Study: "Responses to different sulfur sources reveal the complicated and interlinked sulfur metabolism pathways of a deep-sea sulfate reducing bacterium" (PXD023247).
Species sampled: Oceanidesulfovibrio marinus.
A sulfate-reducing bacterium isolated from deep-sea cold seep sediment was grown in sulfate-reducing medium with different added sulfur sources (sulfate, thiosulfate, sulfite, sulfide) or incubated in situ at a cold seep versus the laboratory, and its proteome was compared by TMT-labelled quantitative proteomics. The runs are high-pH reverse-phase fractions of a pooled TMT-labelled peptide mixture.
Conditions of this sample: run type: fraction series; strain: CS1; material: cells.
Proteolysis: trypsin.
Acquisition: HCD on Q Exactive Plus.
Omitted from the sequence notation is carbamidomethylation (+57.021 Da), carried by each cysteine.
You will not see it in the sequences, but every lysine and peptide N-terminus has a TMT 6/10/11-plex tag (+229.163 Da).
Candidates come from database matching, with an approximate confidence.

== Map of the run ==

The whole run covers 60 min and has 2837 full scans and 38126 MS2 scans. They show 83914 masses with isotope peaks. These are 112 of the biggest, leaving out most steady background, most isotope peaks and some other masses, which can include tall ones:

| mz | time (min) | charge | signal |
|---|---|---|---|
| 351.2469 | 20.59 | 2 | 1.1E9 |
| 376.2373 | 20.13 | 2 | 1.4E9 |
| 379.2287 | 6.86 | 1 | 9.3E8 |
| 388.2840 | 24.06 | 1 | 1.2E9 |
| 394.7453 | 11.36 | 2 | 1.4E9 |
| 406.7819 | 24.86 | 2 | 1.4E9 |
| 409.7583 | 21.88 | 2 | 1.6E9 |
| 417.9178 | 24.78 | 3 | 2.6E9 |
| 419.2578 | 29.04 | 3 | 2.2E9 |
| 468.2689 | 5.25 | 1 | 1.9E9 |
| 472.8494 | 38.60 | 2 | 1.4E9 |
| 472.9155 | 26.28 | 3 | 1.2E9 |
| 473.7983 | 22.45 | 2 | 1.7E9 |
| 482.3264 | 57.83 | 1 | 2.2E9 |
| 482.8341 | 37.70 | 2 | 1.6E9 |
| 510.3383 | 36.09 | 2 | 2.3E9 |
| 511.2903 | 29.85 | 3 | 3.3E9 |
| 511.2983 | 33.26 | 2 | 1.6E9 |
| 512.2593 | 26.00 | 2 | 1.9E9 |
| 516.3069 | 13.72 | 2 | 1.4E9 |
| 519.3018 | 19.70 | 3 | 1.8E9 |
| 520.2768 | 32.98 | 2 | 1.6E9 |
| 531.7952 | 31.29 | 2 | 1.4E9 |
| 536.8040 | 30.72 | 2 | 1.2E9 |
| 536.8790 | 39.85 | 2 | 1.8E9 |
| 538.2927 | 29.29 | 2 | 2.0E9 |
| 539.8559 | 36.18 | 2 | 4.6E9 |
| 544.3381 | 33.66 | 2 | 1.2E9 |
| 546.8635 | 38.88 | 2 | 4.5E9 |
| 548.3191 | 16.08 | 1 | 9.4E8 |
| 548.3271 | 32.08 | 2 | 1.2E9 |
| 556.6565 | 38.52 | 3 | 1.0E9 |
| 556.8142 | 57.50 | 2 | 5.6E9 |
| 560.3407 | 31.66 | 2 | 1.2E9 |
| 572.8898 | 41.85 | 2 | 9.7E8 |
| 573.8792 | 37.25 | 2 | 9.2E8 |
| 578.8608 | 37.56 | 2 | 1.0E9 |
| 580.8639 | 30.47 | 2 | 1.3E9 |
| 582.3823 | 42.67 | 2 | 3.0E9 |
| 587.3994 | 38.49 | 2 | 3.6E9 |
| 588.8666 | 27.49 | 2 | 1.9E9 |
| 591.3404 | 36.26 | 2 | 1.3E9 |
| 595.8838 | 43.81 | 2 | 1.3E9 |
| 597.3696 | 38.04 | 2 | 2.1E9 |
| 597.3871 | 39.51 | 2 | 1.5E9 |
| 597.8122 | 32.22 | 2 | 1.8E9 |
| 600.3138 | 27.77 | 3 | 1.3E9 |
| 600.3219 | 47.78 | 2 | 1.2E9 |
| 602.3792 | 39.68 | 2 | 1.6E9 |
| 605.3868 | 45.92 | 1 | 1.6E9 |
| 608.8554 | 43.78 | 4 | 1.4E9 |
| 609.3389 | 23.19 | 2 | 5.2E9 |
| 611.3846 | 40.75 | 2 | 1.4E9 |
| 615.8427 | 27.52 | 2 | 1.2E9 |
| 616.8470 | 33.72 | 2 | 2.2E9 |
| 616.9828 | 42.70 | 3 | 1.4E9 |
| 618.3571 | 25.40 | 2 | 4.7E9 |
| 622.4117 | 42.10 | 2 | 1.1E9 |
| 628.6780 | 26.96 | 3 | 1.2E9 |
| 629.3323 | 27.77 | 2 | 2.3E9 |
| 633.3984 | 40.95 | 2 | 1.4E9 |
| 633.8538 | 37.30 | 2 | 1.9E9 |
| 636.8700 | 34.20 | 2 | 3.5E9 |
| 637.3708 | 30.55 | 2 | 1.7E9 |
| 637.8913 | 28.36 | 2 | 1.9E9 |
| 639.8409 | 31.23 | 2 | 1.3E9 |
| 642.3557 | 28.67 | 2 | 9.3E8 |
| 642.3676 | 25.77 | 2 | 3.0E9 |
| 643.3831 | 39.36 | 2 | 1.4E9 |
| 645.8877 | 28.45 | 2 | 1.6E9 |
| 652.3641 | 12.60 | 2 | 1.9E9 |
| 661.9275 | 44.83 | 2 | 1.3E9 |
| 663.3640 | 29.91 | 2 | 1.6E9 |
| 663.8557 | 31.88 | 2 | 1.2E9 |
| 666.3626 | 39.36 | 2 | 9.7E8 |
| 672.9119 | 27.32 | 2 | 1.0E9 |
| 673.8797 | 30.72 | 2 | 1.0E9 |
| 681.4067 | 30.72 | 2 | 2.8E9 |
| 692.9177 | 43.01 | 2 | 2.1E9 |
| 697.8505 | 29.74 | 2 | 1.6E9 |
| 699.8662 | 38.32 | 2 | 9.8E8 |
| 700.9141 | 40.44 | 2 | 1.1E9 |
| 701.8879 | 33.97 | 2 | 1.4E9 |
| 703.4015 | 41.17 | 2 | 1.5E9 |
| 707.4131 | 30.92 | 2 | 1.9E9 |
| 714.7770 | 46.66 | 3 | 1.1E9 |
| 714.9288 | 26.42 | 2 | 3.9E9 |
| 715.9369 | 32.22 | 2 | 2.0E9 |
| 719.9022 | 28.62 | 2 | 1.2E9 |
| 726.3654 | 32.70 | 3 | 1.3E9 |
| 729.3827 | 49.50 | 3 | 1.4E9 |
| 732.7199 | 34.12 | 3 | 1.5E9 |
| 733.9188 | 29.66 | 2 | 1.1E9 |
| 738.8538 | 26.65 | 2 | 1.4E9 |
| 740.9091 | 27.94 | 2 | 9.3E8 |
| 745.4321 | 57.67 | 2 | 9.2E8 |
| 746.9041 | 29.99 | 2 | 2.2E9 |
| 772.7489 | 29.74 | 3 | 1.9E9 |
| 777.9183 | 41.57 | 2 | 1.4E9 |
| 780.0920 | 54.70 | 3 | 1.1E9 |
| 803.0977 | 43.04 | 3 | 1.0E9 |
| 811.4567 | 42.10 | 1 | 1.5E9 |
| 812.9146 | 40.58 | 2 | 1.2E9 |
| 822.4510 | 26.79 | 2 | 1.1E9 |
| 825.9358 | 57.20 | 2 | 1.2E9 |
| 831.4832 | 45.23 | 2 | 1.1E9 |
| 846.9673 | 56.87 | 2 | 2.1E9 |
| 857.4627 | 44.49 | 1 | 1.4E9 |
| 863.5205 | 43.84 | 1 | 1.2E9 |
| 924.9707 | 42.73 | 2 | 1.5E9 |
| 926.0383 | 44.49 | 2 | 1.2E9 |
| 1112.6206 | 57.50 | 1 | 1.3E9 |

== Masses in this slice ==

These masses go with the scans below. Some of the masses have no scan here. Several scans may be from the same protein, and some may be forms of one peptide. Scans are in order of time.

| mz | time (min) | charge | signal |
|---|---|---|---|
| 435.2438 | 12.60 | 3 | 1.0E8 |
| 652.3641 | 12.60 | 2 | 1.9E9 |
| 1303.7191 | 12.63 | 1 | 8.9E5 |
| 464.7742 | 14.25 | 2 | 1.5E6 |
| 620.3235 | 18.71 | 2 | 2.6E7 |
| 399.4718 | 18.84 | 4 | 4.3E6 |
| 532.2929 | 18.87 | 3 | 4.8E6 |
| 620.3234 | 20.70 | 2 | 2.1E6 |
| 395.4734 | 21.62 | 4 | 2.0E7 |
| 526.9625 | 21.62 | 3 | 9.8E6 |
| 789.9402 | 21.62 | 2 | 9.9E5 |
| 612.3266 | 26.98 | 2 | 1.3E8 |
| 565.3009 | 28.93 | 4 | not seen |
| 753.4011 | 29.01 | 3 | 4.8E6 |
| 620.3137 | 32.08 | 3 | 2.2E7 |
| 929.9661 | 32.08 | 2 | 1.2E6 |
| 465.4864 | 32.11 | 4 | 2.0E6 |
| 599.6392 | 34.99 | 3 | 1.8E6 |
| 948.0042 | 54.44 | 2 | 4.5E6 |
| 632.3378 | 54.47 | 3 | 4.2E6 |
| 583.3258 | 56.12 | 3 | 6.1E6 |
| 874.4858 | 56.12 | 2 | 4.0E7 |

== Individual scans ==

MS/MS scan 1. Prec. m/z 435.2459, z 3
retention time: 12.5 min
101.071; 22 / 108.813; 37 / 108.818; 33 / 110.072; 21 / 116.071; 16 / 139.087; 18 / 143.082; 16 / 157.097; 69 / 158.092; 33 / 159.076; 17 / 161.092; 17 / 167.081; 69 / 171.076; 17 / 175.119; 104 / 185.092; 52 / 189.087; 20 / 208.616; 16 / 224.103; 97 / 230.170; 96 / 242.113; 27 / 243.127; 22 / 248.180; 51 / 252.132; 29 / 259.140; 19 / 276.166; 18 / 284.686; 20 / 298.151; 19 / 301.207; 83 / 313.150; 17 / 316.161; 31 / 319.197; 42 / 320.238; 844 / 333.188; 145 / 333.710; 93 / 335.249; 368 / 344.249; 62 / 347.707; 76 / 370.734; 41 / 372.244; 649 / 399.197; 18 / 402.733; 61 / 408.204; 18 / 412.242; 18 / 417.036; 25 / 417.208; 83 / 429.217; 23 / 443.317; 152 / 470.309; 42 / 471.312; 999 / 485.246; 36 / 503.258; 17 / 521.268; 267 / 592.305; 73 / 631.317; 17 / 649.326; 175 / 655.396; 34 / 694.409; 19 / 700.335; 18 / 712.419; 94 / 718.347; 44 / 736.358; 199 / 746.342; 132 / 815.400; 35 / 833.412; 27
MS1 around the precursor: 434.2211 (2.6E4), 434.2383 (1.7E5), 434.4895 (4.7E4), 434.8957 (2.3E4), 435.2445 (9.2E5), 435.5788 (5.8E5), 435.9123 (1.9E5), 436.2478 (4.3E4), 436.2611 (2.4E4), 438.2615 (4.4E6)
Best hit: AAVPSGASTGTR
Confidence: firm, 99%
Ions assigned:
157.097 internal-PS-CO
158.092 y1-NH3
159.076 internal-AS
161.092 internal-ST-CO
167.081 internal-PS-H2O
171.076 internal-ST-H2O
175.119 y1
185.092 internal-PS
189.087 internal-ST
208.616 y4-H2O²⁺
224.103 internal-PSG-H2O
230.170 cleaved tag
242.113 internal-PSG
252.132 y5-H2O²⁺
259.140 y2-NH3
276.166 y2
301.207 b1
313.150 internal-PSGA
316.161 y3-NH3
333.188 y3
344.249 a2
372.244 b2
408.204 y9-H2O²⁺
417.208 y9²⁺
443.317 a3
471.312 b3
503.258 y5-H2O
521.268 y5
592.305 y6
631.317 y7-H2O
649.326 y7
655.396 b5
694.409 b6-H2O
712.419 b6
718.347 y8-H2O
736.358 y8
815.400 y9-H2O
833.412 y9

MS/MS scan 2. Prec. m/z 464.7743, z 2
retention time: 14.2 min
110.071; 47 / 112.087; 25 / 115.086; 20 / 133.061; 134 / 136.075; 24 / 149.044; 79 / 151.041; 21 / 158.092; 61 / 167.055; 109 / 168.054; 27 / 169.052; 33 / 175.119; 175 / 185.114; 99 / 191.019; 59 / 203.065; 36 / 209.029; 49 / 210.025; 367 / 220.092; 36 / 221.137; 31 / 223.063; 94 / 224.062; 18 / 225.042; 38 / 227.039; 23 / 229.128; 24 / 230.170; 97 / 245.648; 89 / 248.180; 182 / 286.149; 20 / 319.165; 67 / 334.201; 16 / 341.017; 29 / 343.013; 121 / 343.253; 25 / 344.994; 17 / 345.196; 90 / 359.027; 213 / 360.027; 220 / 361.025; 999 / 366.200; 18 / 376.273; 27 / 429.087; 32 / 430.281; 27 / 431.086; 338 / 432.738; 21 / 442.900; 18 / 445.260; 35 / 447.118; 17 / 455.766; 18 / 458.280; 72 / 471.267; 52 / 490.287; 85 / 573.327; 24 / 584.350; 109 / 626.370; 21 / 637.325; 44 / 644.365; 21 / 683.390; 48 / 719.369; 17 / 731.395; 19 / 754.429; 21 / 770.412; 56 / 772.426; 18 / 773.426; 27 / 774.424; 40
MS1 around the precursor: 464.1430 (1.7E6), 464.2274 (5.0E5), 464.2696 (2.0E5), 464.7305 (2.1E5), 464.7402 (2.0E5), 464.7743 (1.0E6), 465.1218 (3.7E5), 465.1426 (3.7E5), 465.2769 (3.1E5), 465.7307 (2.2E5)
Best hit: DIPAGAR
Confidence: good, 90%
Ions assigned:
112.087 immonium R-NH3
158.092 y1-NH3
175.119 y1
229.128 y2-NH3
230.170 cleaved tag
286.149 y3-NH3
345.196 b1
430.281 a2
455.766 p-H2O²⁺
458.280 b2
471.267 y5
584.350 y6
626.370 b4
683.390 b5
754.429 b6

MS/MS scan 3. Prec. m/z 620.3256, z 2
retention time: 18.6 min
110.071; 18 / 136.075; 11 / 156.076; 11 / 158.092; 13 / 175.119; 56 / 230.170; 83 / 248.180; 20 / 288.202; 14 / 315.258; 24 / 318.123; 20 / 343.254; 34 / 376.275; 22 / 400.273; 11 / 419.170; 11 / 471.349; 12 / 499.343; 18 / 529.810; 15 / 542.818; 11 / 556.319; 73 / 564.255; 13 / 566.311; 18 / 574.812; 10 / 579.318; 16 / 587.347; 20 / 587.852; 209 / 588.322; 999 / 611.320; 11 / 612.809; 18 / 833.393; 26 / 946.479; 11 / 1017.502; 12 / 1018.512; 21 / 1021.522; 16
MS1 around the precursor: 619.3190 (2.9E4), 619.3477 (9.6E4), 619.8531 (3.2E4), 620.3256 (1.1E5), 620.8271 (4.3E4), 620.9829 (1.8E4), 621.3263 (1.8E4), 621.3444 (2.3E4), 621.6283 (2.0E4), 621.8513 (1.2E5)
Best hit: LGVSM(ox)ATCR
Confidence: tentative, 60%
Ions assigned:
158.092 y1-NH3
175.119 y1
230.170 cleaved tag
315.258 a1
318.123 y2-NH3
343.254 b1
400.273 b2
419.170 y3-NH3
471.349 a3
499.343 b3
588.322 p-CH4SO²⁺
611.320 p-H2O²⁺
833.393 y8-CH4SO

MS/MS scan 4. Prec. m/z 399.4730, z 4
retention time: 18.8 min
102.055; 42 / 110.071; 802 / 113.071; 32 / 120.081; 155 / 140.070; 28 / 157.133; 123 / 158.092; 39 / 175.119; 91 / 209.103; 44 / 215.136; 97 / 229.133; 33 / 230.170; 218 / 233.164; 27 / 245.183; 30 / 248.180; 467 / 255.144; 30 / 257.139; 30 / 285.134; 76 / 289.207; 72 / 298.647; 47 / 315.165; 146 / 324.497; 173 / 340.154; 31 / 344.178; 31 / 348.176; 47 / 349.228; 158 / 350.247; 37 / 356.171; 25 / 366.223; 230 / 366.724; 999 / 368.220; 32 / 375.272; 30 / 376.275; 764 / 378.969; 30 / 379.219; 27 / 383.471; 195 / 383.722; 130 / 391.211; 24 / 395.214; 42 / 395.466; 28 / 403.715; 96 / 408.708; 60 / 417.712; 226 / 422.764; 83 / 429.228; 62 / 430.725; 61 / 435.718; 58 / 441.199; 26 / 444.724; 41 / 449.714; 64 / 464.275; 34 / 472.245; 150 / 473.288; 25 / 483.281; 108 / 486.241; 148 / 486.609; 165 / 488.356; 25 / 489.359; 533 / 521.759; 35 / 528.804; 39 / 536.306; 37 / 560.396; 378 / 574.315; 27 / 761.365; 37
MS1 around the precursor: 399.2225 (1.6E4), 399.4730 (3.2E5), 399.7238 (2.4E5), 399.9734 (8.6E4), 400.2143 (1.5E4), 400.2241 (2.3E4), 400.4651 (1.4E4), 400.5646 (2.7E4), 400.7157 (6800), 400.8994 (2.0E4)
Best hit: M(ox)GSETFHALK
Confidence: firm, 99%
Ions assigned:
102.055 immonium E
110.071 immonium H
120.081 immonium F
230.170 cleaved tag
245.183 y2²⁺
349.228 y4²⁺
356.171 internal-FHA
376.275 y1
383.471 p-CH4SO⁴⁺
383.722 p-CH4SO⁴⁺ isotope
395.214 p-NH3⁴⁺
395.466 p-NH3⁴⁺ isotope
422.764 y5²⁺
473.288 y6²⁺
489.359 y2
528.804 y7-H2O²⁺
560.396 y3

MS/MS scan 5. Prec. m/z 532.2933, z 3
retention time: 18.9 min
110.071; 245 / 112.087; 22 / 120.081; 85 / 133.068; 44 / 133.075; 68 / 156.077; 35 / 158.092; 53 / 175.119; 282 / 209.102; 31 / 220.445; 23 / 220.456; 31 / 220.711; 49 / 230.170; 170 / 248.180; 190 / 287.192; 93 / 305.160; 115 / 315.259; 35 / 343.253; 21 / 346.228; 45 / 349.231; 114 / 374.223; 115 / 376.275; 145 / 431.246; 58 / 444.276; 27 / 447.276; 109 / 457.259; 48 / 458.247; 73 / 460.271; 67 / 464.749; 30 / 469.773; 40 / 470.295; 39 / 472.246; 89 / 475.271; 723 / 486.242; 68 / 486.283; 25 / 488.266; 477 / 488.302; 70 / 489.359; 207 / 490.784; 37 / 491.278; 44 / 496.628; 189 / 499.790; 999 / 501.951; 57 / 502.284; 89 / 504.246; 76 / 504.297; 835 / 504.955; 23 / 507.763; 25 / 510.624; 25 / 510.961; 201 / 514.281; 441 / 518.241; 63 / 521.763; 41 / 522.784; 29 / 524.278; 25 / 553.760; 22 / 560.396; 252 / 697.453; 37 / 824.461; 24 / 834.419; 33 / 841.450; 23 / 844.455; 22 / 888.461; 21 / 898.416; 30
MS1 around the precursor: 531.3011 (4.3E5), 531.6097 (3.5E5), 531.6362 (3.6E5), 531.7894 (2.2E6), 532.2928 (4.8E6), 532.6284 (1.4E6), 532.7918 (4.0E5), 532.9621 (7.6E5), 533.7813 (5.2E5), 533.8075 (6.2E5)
Same neutral mass as scan 4, at another charge and at about the same time. Recurring here: that scan's y1, y2, y3 and y4²⁺.
Best hit: M(ox)GSETFHALK
Confidence: good, 90%
Ions assigned:
110.071 immonium H
120.081 immonium F
230.170 cleaved tag
349.231 y4²⁺
376.275 y1
457.259 b3-CH4SO
489.359 y2
510.961 p-CH4SO³⁺
518.241 b7²⁺
553.760 b8²⁺
560.396 y3
697.453 y4
834.419 b6-CH4SO
898.416 b6

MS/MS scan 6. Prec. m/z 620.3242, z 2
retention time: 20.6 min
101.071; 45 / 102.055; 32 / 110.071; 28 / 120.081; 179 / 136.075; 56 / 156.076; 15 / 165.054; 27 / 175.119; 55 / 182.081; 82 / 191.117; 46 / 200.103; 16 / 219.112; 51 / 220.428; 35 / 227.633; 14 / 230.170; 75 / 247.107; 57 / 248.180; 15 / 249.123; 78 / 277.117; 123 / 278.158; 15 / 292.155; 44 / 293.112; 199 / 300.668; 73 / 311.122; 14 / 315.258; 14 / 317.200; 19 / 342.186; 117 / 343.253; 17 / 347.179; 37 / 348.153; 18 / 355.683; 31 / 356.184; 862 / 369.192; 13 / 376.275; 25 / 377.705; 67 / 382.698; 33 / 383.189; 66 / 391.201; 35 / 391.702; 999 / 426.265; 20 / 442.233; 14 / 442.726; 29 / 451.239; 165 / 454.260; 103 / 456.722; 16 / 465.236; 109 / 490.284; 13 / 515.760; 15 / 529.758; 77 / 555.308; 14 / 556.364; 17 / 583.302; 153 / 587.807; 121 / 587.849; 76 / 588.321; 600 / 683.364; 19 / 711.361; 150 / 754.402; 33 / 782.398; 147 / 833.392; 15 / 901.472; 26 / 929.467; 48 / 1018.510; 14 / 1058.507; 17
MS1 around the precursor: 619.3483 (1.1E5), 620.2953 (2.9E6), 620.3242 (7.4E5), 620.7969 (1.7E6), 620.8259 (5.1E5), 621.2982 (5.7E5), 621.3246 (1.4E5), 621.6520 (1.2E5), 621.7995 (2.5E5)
Best hit: no peptide assigned

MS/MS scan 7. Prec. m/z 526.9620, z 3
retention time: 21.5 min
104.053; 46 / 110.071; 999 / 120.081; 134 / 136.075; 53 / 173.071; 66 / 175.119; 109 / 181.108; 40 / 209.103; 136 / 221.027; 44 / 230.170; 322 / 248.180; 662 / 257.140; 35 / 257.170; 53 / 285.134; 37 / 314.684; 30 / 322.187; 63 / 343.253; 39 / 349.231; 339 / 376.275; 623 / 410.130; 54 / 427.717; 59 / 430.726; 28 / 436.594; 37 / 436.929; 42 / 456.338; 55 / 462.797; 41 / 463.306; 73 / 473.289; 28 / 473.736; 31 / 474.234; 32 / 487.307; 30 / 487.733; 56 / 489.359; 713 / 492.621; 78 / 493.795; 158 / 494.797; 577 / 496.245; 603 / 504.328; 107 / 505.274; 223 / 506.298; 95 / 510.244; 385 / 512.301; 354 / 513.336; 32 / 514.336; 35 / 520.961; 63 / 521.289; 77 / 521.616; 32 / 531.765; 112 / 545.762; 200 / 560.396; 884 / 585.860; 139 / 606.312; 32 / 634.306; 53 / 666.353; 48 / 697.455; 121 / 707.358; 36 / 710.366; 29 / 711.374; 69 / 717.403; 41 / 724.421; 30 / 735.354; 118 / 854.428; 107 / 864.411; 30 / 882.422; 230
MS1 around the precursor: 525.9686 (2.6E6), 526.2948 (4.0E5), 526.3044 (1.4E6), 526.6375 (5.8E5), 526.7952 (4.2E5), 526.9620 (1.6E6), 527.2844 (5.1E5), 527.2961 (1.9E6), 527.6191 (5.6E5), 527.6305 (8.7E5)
Relative to scan 5, this peptide measures about 15.99 Da lighter. Shared peaks include scan 5's y1, y2, y3, y4 and y4²⁺. Moved by the same mass, divided by the ion's charge: scan 5's b6 to 882.422, b7²⁺ to 510.244, b8²⁺ to 545.762.
Best hit: MGSETFHALK
Confidence: firm, 99%
Ions assigned:
104.053 immonium M
110.071 immonium H
120.081 immonium F
181.108 internal-HA-CO
209.103 internal-HA
230.170 cleaved tag
257.140 internal-FH-CO
285.134 internal-FH
322.187 internal-HAL
349.231 y4²⁺
376.275 y1
473.289 y6²⁺
489.359 y2
510.244 b7²⁺
520.961 p-H2O³⁺
521.289 p-NH3³⁺
545.762 b8²⁺
560.396 y3
606.312 a4
634.306 b4
697.455 y4
707.358 a5
735.354 b5
854.428 a6
864.411 b6-H2O
882.422 b6

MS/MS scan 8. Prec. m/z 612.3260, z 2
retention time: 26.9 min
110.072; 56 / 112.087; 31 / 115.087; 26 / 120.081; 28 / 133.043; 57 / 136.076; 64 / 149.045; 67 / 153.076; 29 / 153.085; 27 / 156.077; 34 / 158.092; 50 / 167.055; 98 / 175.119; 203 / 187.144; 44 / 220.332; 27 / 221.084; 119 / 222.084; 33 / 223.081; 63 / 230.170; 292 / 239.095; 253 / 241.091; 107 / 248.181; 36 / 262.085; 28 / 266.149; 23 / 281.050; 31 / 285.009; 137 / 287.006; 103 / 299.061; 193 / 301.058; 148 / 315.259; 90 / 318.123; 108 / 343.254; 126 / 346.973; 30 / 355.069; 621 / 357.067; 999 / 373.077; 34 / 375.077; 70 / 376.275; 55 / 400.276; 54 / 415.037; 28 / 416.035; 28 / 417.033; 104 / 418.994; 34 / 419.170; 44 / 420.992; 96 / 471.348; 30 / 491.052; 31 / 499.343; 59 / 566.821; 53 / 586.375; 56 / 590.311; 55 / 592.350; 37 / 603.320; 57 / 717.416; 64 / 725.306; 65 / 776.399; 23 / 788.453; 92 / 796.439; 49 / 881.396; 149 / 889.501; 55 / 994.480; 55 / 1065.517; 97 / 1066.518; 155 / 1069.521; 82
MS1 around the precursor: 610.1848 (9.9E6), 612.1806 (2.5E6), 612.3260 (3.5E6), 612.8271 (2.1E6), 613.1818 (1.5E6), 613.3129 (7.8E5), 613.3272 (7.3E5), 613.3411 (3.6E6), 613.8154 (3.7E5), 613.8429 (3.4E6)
Best hit: LGVSMATCR
Confidence: firm, 99%
Ions assigned:
112.087 immonium R-NH3
133.043 immonium C(cam)
158.092 y1-NH3
175.119 y1
230.170 cleaved tag
315.259 a1
318.123 y2-NH3
343.254 b1
400.276 b2
419.170 y3-NH3
471.348 a3
499.343 b3
586.375 b4
603.320 p-H2O²⁺
717.416 b5
725.306 y6
788.453 b6
881.396 y8
889.501 b7

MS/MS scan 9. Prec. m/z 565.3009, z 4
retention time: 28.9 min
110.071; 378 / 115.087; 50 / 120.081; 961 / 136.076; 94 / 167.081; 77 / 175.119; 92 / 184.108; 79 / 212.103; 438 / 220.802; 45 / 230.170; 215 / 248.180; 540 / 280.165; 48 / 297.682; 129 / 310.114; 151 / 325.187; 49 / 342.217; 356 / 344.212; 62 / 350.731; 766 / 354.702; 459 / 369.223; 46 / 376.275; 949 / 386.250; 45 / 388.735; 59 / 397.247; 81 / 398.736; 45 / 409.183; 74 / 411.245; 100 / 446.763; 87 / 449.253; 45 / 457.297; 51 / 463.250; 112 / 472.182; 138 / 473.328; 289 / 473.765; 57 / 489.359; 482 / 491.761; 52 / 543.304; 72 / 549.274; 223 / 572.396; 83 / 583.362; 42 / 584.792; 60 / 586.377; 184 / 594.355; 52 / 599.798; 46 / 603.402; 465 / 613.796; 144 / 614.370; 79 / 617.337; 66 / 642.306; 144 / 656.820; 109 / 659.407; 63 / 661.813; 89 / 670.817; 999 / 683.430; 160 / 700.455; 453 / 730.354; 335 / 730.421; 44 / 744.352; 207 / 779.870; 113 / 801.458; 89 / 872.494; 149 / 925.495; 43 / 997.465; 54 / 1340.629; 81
Best hit: DGHVTSVGDEGGFAPNLK
Confidence: firm, 99%
Ions assigned:
110.071 immonium H
120.081 immonium F
184.108 internal-PN-CO
212.103 internal-PN
230.170 cleaved tag
325.187 internal-PNL
342.217 y4-NH3²⁺
350.731 y4²⁺
376.275 y1
386.250 y5²⁺
463.250 b7²⁺
489.359 y2
491.761 b8²⁺
549.274 b9²⁺
586.377 y3-NH3
603.402 y3
613.796 b10²⁺
642.306 b11²⁺
661.813 b12-H2O²⁺
670.817 b12²⁺
683.430 y4-NH3
700.455 y4
744.352 b13²⁺
779.870 b14²⁺
925.495 b7
1340.629 b12

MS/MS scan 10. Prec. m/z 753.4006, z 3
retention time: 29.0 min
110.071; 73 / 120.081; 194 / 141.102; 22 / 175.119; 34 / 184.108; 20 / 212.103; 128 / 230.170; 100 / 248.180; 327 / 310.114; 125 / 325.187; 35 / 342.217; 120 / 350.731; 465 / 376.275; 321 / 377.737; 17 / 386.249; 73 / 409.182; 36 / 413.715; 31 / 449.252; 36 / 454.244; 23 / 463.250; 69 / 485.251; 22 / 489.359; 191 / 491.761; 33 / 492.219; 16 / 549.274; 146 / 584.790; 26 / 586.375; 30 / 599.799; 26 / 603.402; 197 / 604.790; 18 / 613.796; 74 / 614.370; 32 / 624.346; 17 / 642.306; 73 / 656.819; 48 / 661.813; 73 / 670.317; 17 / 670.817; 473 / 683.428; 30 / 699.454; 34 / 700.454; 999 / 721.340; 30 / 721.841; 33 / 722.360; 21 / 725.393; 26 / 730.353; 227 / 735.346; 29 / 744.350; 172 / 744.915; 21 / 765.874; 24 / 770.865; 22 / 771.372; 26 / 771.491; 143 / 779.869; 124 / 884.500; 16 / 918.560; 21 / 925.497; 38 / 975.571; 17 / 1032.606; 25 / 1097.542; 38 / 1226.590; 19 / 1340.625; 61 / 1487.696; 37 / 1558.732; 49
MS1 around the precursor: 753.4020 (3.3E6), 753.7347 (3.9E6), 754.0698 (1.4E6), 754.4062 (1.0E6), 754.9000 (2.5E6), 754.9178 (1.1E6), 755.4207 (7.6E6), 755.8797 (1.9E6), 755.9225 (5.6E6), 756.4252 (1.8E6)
The same neutral mass as scan 9, in a different charge state and at about the same time. Shared peaks include that scan's b13²⁺, b14²⁺, y1, y2, y3, y4, y4²⁺ and y5²⁺.
Best hit: DGHVTSVGDEGGFAPNLK
Confidence: firm, 99%
Ions assigned:
110.071 immonium H
120.081 immonium F
184.108 internal-PN-CO
212.103 internal-PN
230.170 cleaved tag
325.187 internal-PNL
342.217 y4-NH3²⁺
350.731 y4²⁺
376.275 y1
377.737 y5-NH3²⁺
386.249 y5²⁺
413.715 b6²⁺
454.244 b7-H2O²⁺
463.250 b7²⁺
489.359 y2
491.761 b8²⁺
549.274 b9²⁺
586.375 y3-NH3
603.402 y3
604.790 b10-H2O²⁺
613.796 b10²⁺
642.306 b11²⁺
661.813 b12-H2O²⁺
670.817 b12²⁺
683.428 y4-NH3
700.454 y4
735.346 b13-H2O²⁺
744.350 b13²⁺
770.865 b14-H2O²⁺
771.372 b14-H2O²⁺ isotope
771.491 y5
779.869 b14²⁺
918.560 y6
925.497 b7
1032.606 y8
1097.542 b9
1226.590 b10
1340.625 b12
1487.696 b13
1558.732 b14

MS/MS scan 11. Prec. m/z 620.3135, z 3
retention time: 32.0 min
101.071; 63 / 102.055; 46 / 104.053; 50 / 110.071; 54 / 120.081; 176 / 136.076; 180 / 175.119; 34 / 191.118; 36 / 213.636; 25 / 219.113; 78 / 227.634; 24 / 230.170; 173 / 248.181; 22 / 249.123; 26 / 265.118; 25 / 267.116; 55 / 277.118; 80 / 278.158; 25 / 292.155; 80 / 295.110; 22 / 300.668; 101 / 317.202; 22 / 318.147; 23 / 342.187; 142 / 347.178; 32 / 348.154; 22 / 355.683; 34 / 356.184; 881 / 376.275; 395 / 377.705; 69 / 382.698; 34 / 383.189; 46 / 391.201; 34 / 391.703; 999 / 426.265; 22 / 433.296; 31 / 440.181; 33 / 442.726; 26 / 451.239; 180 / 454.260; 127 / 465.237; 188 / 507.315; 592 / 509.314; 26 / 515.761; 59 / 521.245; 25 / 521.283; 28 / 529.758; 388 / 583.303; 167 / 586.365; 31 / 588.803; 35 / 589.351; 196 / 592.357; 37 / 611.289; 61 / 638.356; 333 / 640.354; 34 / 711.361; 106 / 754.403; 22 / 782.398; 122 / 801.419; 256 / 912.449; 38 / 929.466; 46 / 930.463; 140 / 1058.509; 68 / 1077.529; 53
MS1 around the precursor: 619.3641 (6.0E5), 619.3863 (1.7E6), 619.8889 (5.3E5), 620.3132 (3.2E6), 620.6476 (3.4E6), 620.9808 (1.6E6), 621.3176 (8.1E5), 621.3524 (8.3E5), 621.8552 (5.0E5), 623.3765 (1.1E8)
Best hit: SHEQAFEYMMK
Confidence: firm, 99%
Ions assigned:
101.071 immonium Q
102.055 immonium E
104.053 immonium M
110.071 immonium H
120.081 immonium F
136.076 immonium Y
191.118 internal-AF-CO
219.113 internal-AF
227.634 b2²⁺
230.170 cleaved tag
249.123 internal-FE-CO
267.116 internal-YM-CO
277.118 internal-FE
292.155 b3²⁺
295.110 internal-YM
317.202 b1
347.178 b4-H2O²⁺
348.154 internal-AFE
356.184 b4²⁺
376.275 y1
382.698 b5-H2O²⁺
383.189 b5-NH3²⁺
391.703 b5²⁺
426.265 a2
440.181 internal-FEY
454.260 b2
465.237 b6²⁺
507.315 y2
521.245 b7-NH3²⁺
529.758 b7²⁺
583.303 b3
611.289 b8²⁺
638.356 y3
711.361 b4
754.403 a5
782.398 b5
801.419 y4
912.449 b6-NH3
929.466 b6
930.463 y5
1058.509 b7
1077.529 y6

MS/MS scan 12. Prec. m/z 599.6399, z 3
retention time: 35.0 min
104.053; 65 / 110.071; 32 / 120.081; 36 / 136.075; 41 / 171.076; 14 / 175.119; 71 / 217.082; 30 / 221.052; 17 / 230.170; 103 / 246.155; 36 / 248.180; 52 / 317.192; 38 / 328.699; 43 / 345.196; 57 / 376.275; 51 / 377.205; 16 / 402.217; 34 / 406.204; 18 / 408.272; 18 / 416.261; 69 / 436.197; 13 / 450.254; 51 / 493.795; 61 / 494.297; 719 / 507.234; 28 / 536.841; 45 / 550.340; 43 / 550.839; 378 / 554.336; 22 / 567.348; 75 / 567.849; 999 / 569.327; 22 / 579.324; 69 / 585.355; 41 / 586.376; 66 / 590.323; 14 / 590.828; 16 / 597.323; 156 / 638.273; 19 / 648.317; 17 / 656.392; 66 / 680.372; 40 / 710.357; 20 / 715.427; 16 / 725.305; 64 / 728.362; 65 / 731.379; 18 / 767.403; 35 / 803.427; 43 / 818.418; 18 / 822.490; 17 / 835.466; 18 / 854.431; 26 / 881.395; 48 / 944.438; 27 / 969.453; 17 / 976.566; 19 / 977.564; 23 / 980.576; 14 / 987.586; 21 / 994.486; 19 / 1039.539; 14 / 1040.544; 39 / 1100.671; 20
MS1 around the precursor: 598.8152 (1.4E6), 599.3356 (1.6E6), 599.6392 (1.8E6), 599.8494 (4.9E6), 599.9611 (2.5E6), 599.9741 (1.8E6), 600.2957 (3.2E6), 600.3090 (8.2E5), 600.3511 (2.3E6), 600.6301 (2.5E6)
Compared with scan 8, the neutral mass is about 573.26 Da heavier. Shared peaks include that scan's y1, y6 and y8.
Best hit: LGANAM(ox)LGVSMATCR
Confidence: good, 90%
Ions assigned:
104.053 immonium M
175.119 y1
230.170 cleaved tag
436.197 y3
507.234 y4
567.348 b4-H2O
585.355 b4
638.273 y5
656.392 b5
725.305 y6
803.427 b6
881.395 y8
994.486 y9
Probably co-isolated: GYFMTDSSTYVAAR (3+, m/z 599.96): y2 246.155, y3 317.192, y4 416.261, b2 450.254, y5 579.324, b3 597.323, y6 680.372, b4 728.362, y7 767.403, y8 854.431, b6 944.438

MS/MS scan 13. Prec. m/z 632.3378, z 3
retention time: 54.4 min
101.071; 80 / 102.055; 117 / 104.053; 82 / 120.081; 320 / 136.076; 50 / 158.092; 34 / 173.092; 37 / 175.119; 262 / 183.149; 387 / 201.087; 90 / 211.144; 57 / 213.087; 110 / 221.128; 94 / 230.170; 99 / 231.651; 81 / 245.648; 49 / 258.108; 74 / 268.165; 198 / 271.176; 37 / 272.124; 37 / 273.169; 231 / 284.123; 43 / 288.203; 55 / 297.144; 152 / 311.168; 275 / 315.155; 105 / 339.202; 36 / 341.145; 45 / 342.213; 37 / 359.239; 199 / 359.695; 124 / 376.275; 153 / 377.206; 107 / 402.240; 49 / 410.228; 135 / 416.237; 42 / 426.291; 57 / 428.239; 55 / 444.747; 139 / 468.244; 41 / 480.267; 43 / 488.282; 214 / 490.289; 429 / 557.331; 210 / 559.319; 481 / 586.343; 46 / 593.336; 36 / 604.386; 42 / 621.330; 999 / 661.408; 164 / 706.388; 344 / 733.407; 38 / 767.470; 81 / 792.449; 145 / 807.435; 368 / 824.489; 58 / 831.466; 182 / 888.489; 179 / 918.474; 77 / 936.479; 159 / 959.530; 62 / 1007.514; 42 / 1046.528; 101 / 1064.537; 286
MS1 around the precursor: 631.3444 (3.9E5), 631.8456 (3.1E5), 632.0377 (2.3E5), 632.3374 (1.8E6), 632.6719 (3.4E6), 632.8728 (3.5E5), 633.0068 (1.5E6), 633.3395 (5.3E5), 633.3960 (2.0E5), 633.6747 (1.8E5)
Best hit: M(ox)LMPIGAETFAEALR
Confidence: firm, 99%
Ions assigned:
102.055 immonium E
104.053 immonium M
120.081 immonium F
158.092 y1-NH3
173.092 internal-AE-CO
175.119 y1
183.149 internal-PI-CO
201.087 internal-AE
211.144 internal-PI
230.170 cleaved tag
258.108 internal-GAE
268.165 internal-PIG
271.176 y2-NH3
272.124 internal-AEA
288.203 y2
339.202 internal-PIGA
342.213 y3-NH3
359.239 y3
377.206 b1
426.291 b2-CH4SO
468.244 internal-PIGAE
488.282 y4
490.289 b2
557.331 b3-CH4SO
559.319 y5
593.336 a3
621.330 b3
706.388 y6
767.470 b5-CH4SO
807.435 y7
824.489 b6-CH4SO
831.466 b5
888.489 b6
918.474 y8-H2O
936.479 y8
959.530 b7
1007.514 y9
1046.528 y10-H2O
1064.537 y10

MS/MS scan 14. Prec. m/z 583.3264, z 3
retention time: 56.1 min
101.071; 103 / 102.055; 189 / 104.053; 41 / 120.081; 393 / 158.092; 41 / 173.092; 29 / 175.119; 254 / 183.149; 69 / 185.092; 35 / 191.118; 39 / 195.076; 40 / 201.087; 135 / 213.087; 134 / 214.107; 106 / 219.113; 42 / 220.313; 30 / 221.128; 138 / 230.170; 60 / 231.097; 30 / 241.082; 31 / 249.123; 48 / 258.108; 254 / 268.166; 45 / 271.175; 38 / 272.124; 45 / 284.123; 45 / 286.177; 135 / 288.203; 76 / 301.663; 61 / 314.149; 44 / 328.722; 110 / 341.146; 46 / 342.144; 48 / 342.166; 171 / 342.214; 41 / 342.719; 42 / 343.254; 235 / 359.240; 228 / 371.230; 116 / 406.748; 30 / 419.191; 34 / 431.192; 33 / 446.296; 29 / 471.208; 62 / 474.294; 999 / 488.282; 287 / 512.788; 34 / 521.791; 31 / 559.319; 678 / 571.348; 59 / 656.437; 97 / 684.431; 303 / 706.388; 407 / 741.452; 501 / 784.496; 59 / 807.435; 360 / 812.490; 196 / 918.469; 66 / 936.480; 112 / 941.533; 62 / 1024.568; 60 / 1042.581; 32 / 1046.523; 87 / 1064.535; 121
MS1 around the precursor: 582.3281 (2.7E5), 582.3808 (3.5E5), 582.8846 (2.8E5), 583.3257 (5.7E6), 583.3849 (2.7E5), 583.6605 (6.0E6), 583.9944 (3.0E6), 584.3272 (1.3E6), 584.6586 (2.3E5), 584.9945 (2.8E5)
Relative to scan 13, the neutral mass is about 147.03 Da lighter. Shared peaks include scan 13's y2, y3, y4, y5, y6, y7, y8 and y10. Shifted by that mass: that scan's b2 to 343.254 (b1 here), b3 to 474.294 (b2 here), b5 to 684.431 (b4 here), b6 to 741.452 (b5 here), b7 to 812.490 (b6 here).
Best hit: LMPIGAETFAEALR
Confidence: firm, 99%
Ions assigned:
102.055 immonium E
104.053 immonium M
120.081 immonium F
158.092 y1-NH3
173.092 internal-AE-CO
175.119 y1
191.118 internal-FA-CO
201.087 internal-AE
213.087 internal-ET-H2O
219.113 internal-FA
221.128 internal-TF-CO
230.170 cleaved tag
231.097 internal-ET
249.123 internal-TF
258.108 internal-GAE
268.166 internal-PIG
271.175 y2-NH3
272.124 internal-AEA
288.203 y2
342.214 y3-NH3
343.254 b1
359.240 y3
419.191 internal-FAEA
446.296 a2
474.294 b2
488.282 y4
559.319 y5
571.348 b3
656.437 a4
684.431 b4
706.388 y6
741.452 b5
784.496 a6
807.435 y7
812.490 b6
918.469 y8-H2O
936.480 y8
941.533 b7
1024.568 b8-H2O
1042.581 b8
1046.523 y10-H2O
1064.535 y10

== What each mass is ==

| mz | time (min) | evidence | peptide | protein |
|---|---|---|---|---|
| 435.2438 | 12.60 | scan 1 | AAVPSGASTGTR | eno |
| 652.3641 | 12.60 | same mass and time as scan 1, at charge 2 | AAVPSGASTGTR | eno |
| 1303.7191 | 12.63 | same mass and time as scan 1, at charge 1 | AAVPSGASTGTR | eno |
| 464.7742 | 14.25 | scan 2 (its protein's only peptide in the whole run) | DIPAGAR | HD family phosphohydrolase (A0A6P1ZDN7) (rests on one peptide) |
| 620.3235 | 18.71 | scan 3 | LGVSM(ox)ATCR (uncertain) | eno, if the peptide is right |
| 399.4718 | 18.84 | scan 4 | M(ox)GSETFHALK | eno |
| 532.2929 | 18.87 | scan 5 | M(ox)GSETFHALK | eno |
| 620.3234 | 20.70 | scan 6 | no label | - |
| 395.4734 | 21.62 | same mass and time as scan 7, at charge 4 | MGSETFHALK | eno |
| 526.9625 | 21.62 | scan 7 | MGSETFHALK | eno |
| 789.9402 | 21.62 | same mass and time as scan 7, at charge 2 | MGSETFHALK | eno |
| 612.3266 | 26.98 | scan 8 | LGVSMATCR | eno |
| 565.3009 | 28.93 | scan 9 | DGHVTSVGDEGGFAPNLK | eno |
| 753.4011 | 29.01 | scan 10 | DGHVTSVGDEGGFAPNLK | eno |
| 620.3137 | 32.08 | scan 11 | SHEQAFEYMMK | eno |
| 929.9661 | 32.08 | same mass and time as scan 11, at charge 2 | SHEQAFEYMMK | eno |
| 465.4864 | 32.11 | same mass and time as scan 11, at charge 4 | SHEQAFEYMMK | eno |
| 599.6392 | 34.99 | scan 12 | LGANAM(ox)LGVSMATCR | eno |
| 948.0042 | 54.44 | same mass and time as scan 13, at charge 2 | M(ox)LMPIGAETFAEALR | eno |
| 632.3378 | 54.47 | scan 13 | M(ox)LMPIGAETFAEALR | eno |
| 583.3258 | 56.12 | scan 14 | LMPIGAETFAEALR | eno |
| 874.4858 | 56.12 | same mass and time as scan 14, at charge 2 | LMPIGAETFAEALR | eno |

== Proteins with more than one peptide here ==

- Scans 1, 4, 5, 7, 8, 9, 10, 11, 12, 13 and 14: 8 peptides of Enolase (eno, A0A6P1ZJP1). These scans cover residues 35-46, 106-120, 166-190 and 196-224 of its 436 residues. Scan 3 may belong here too.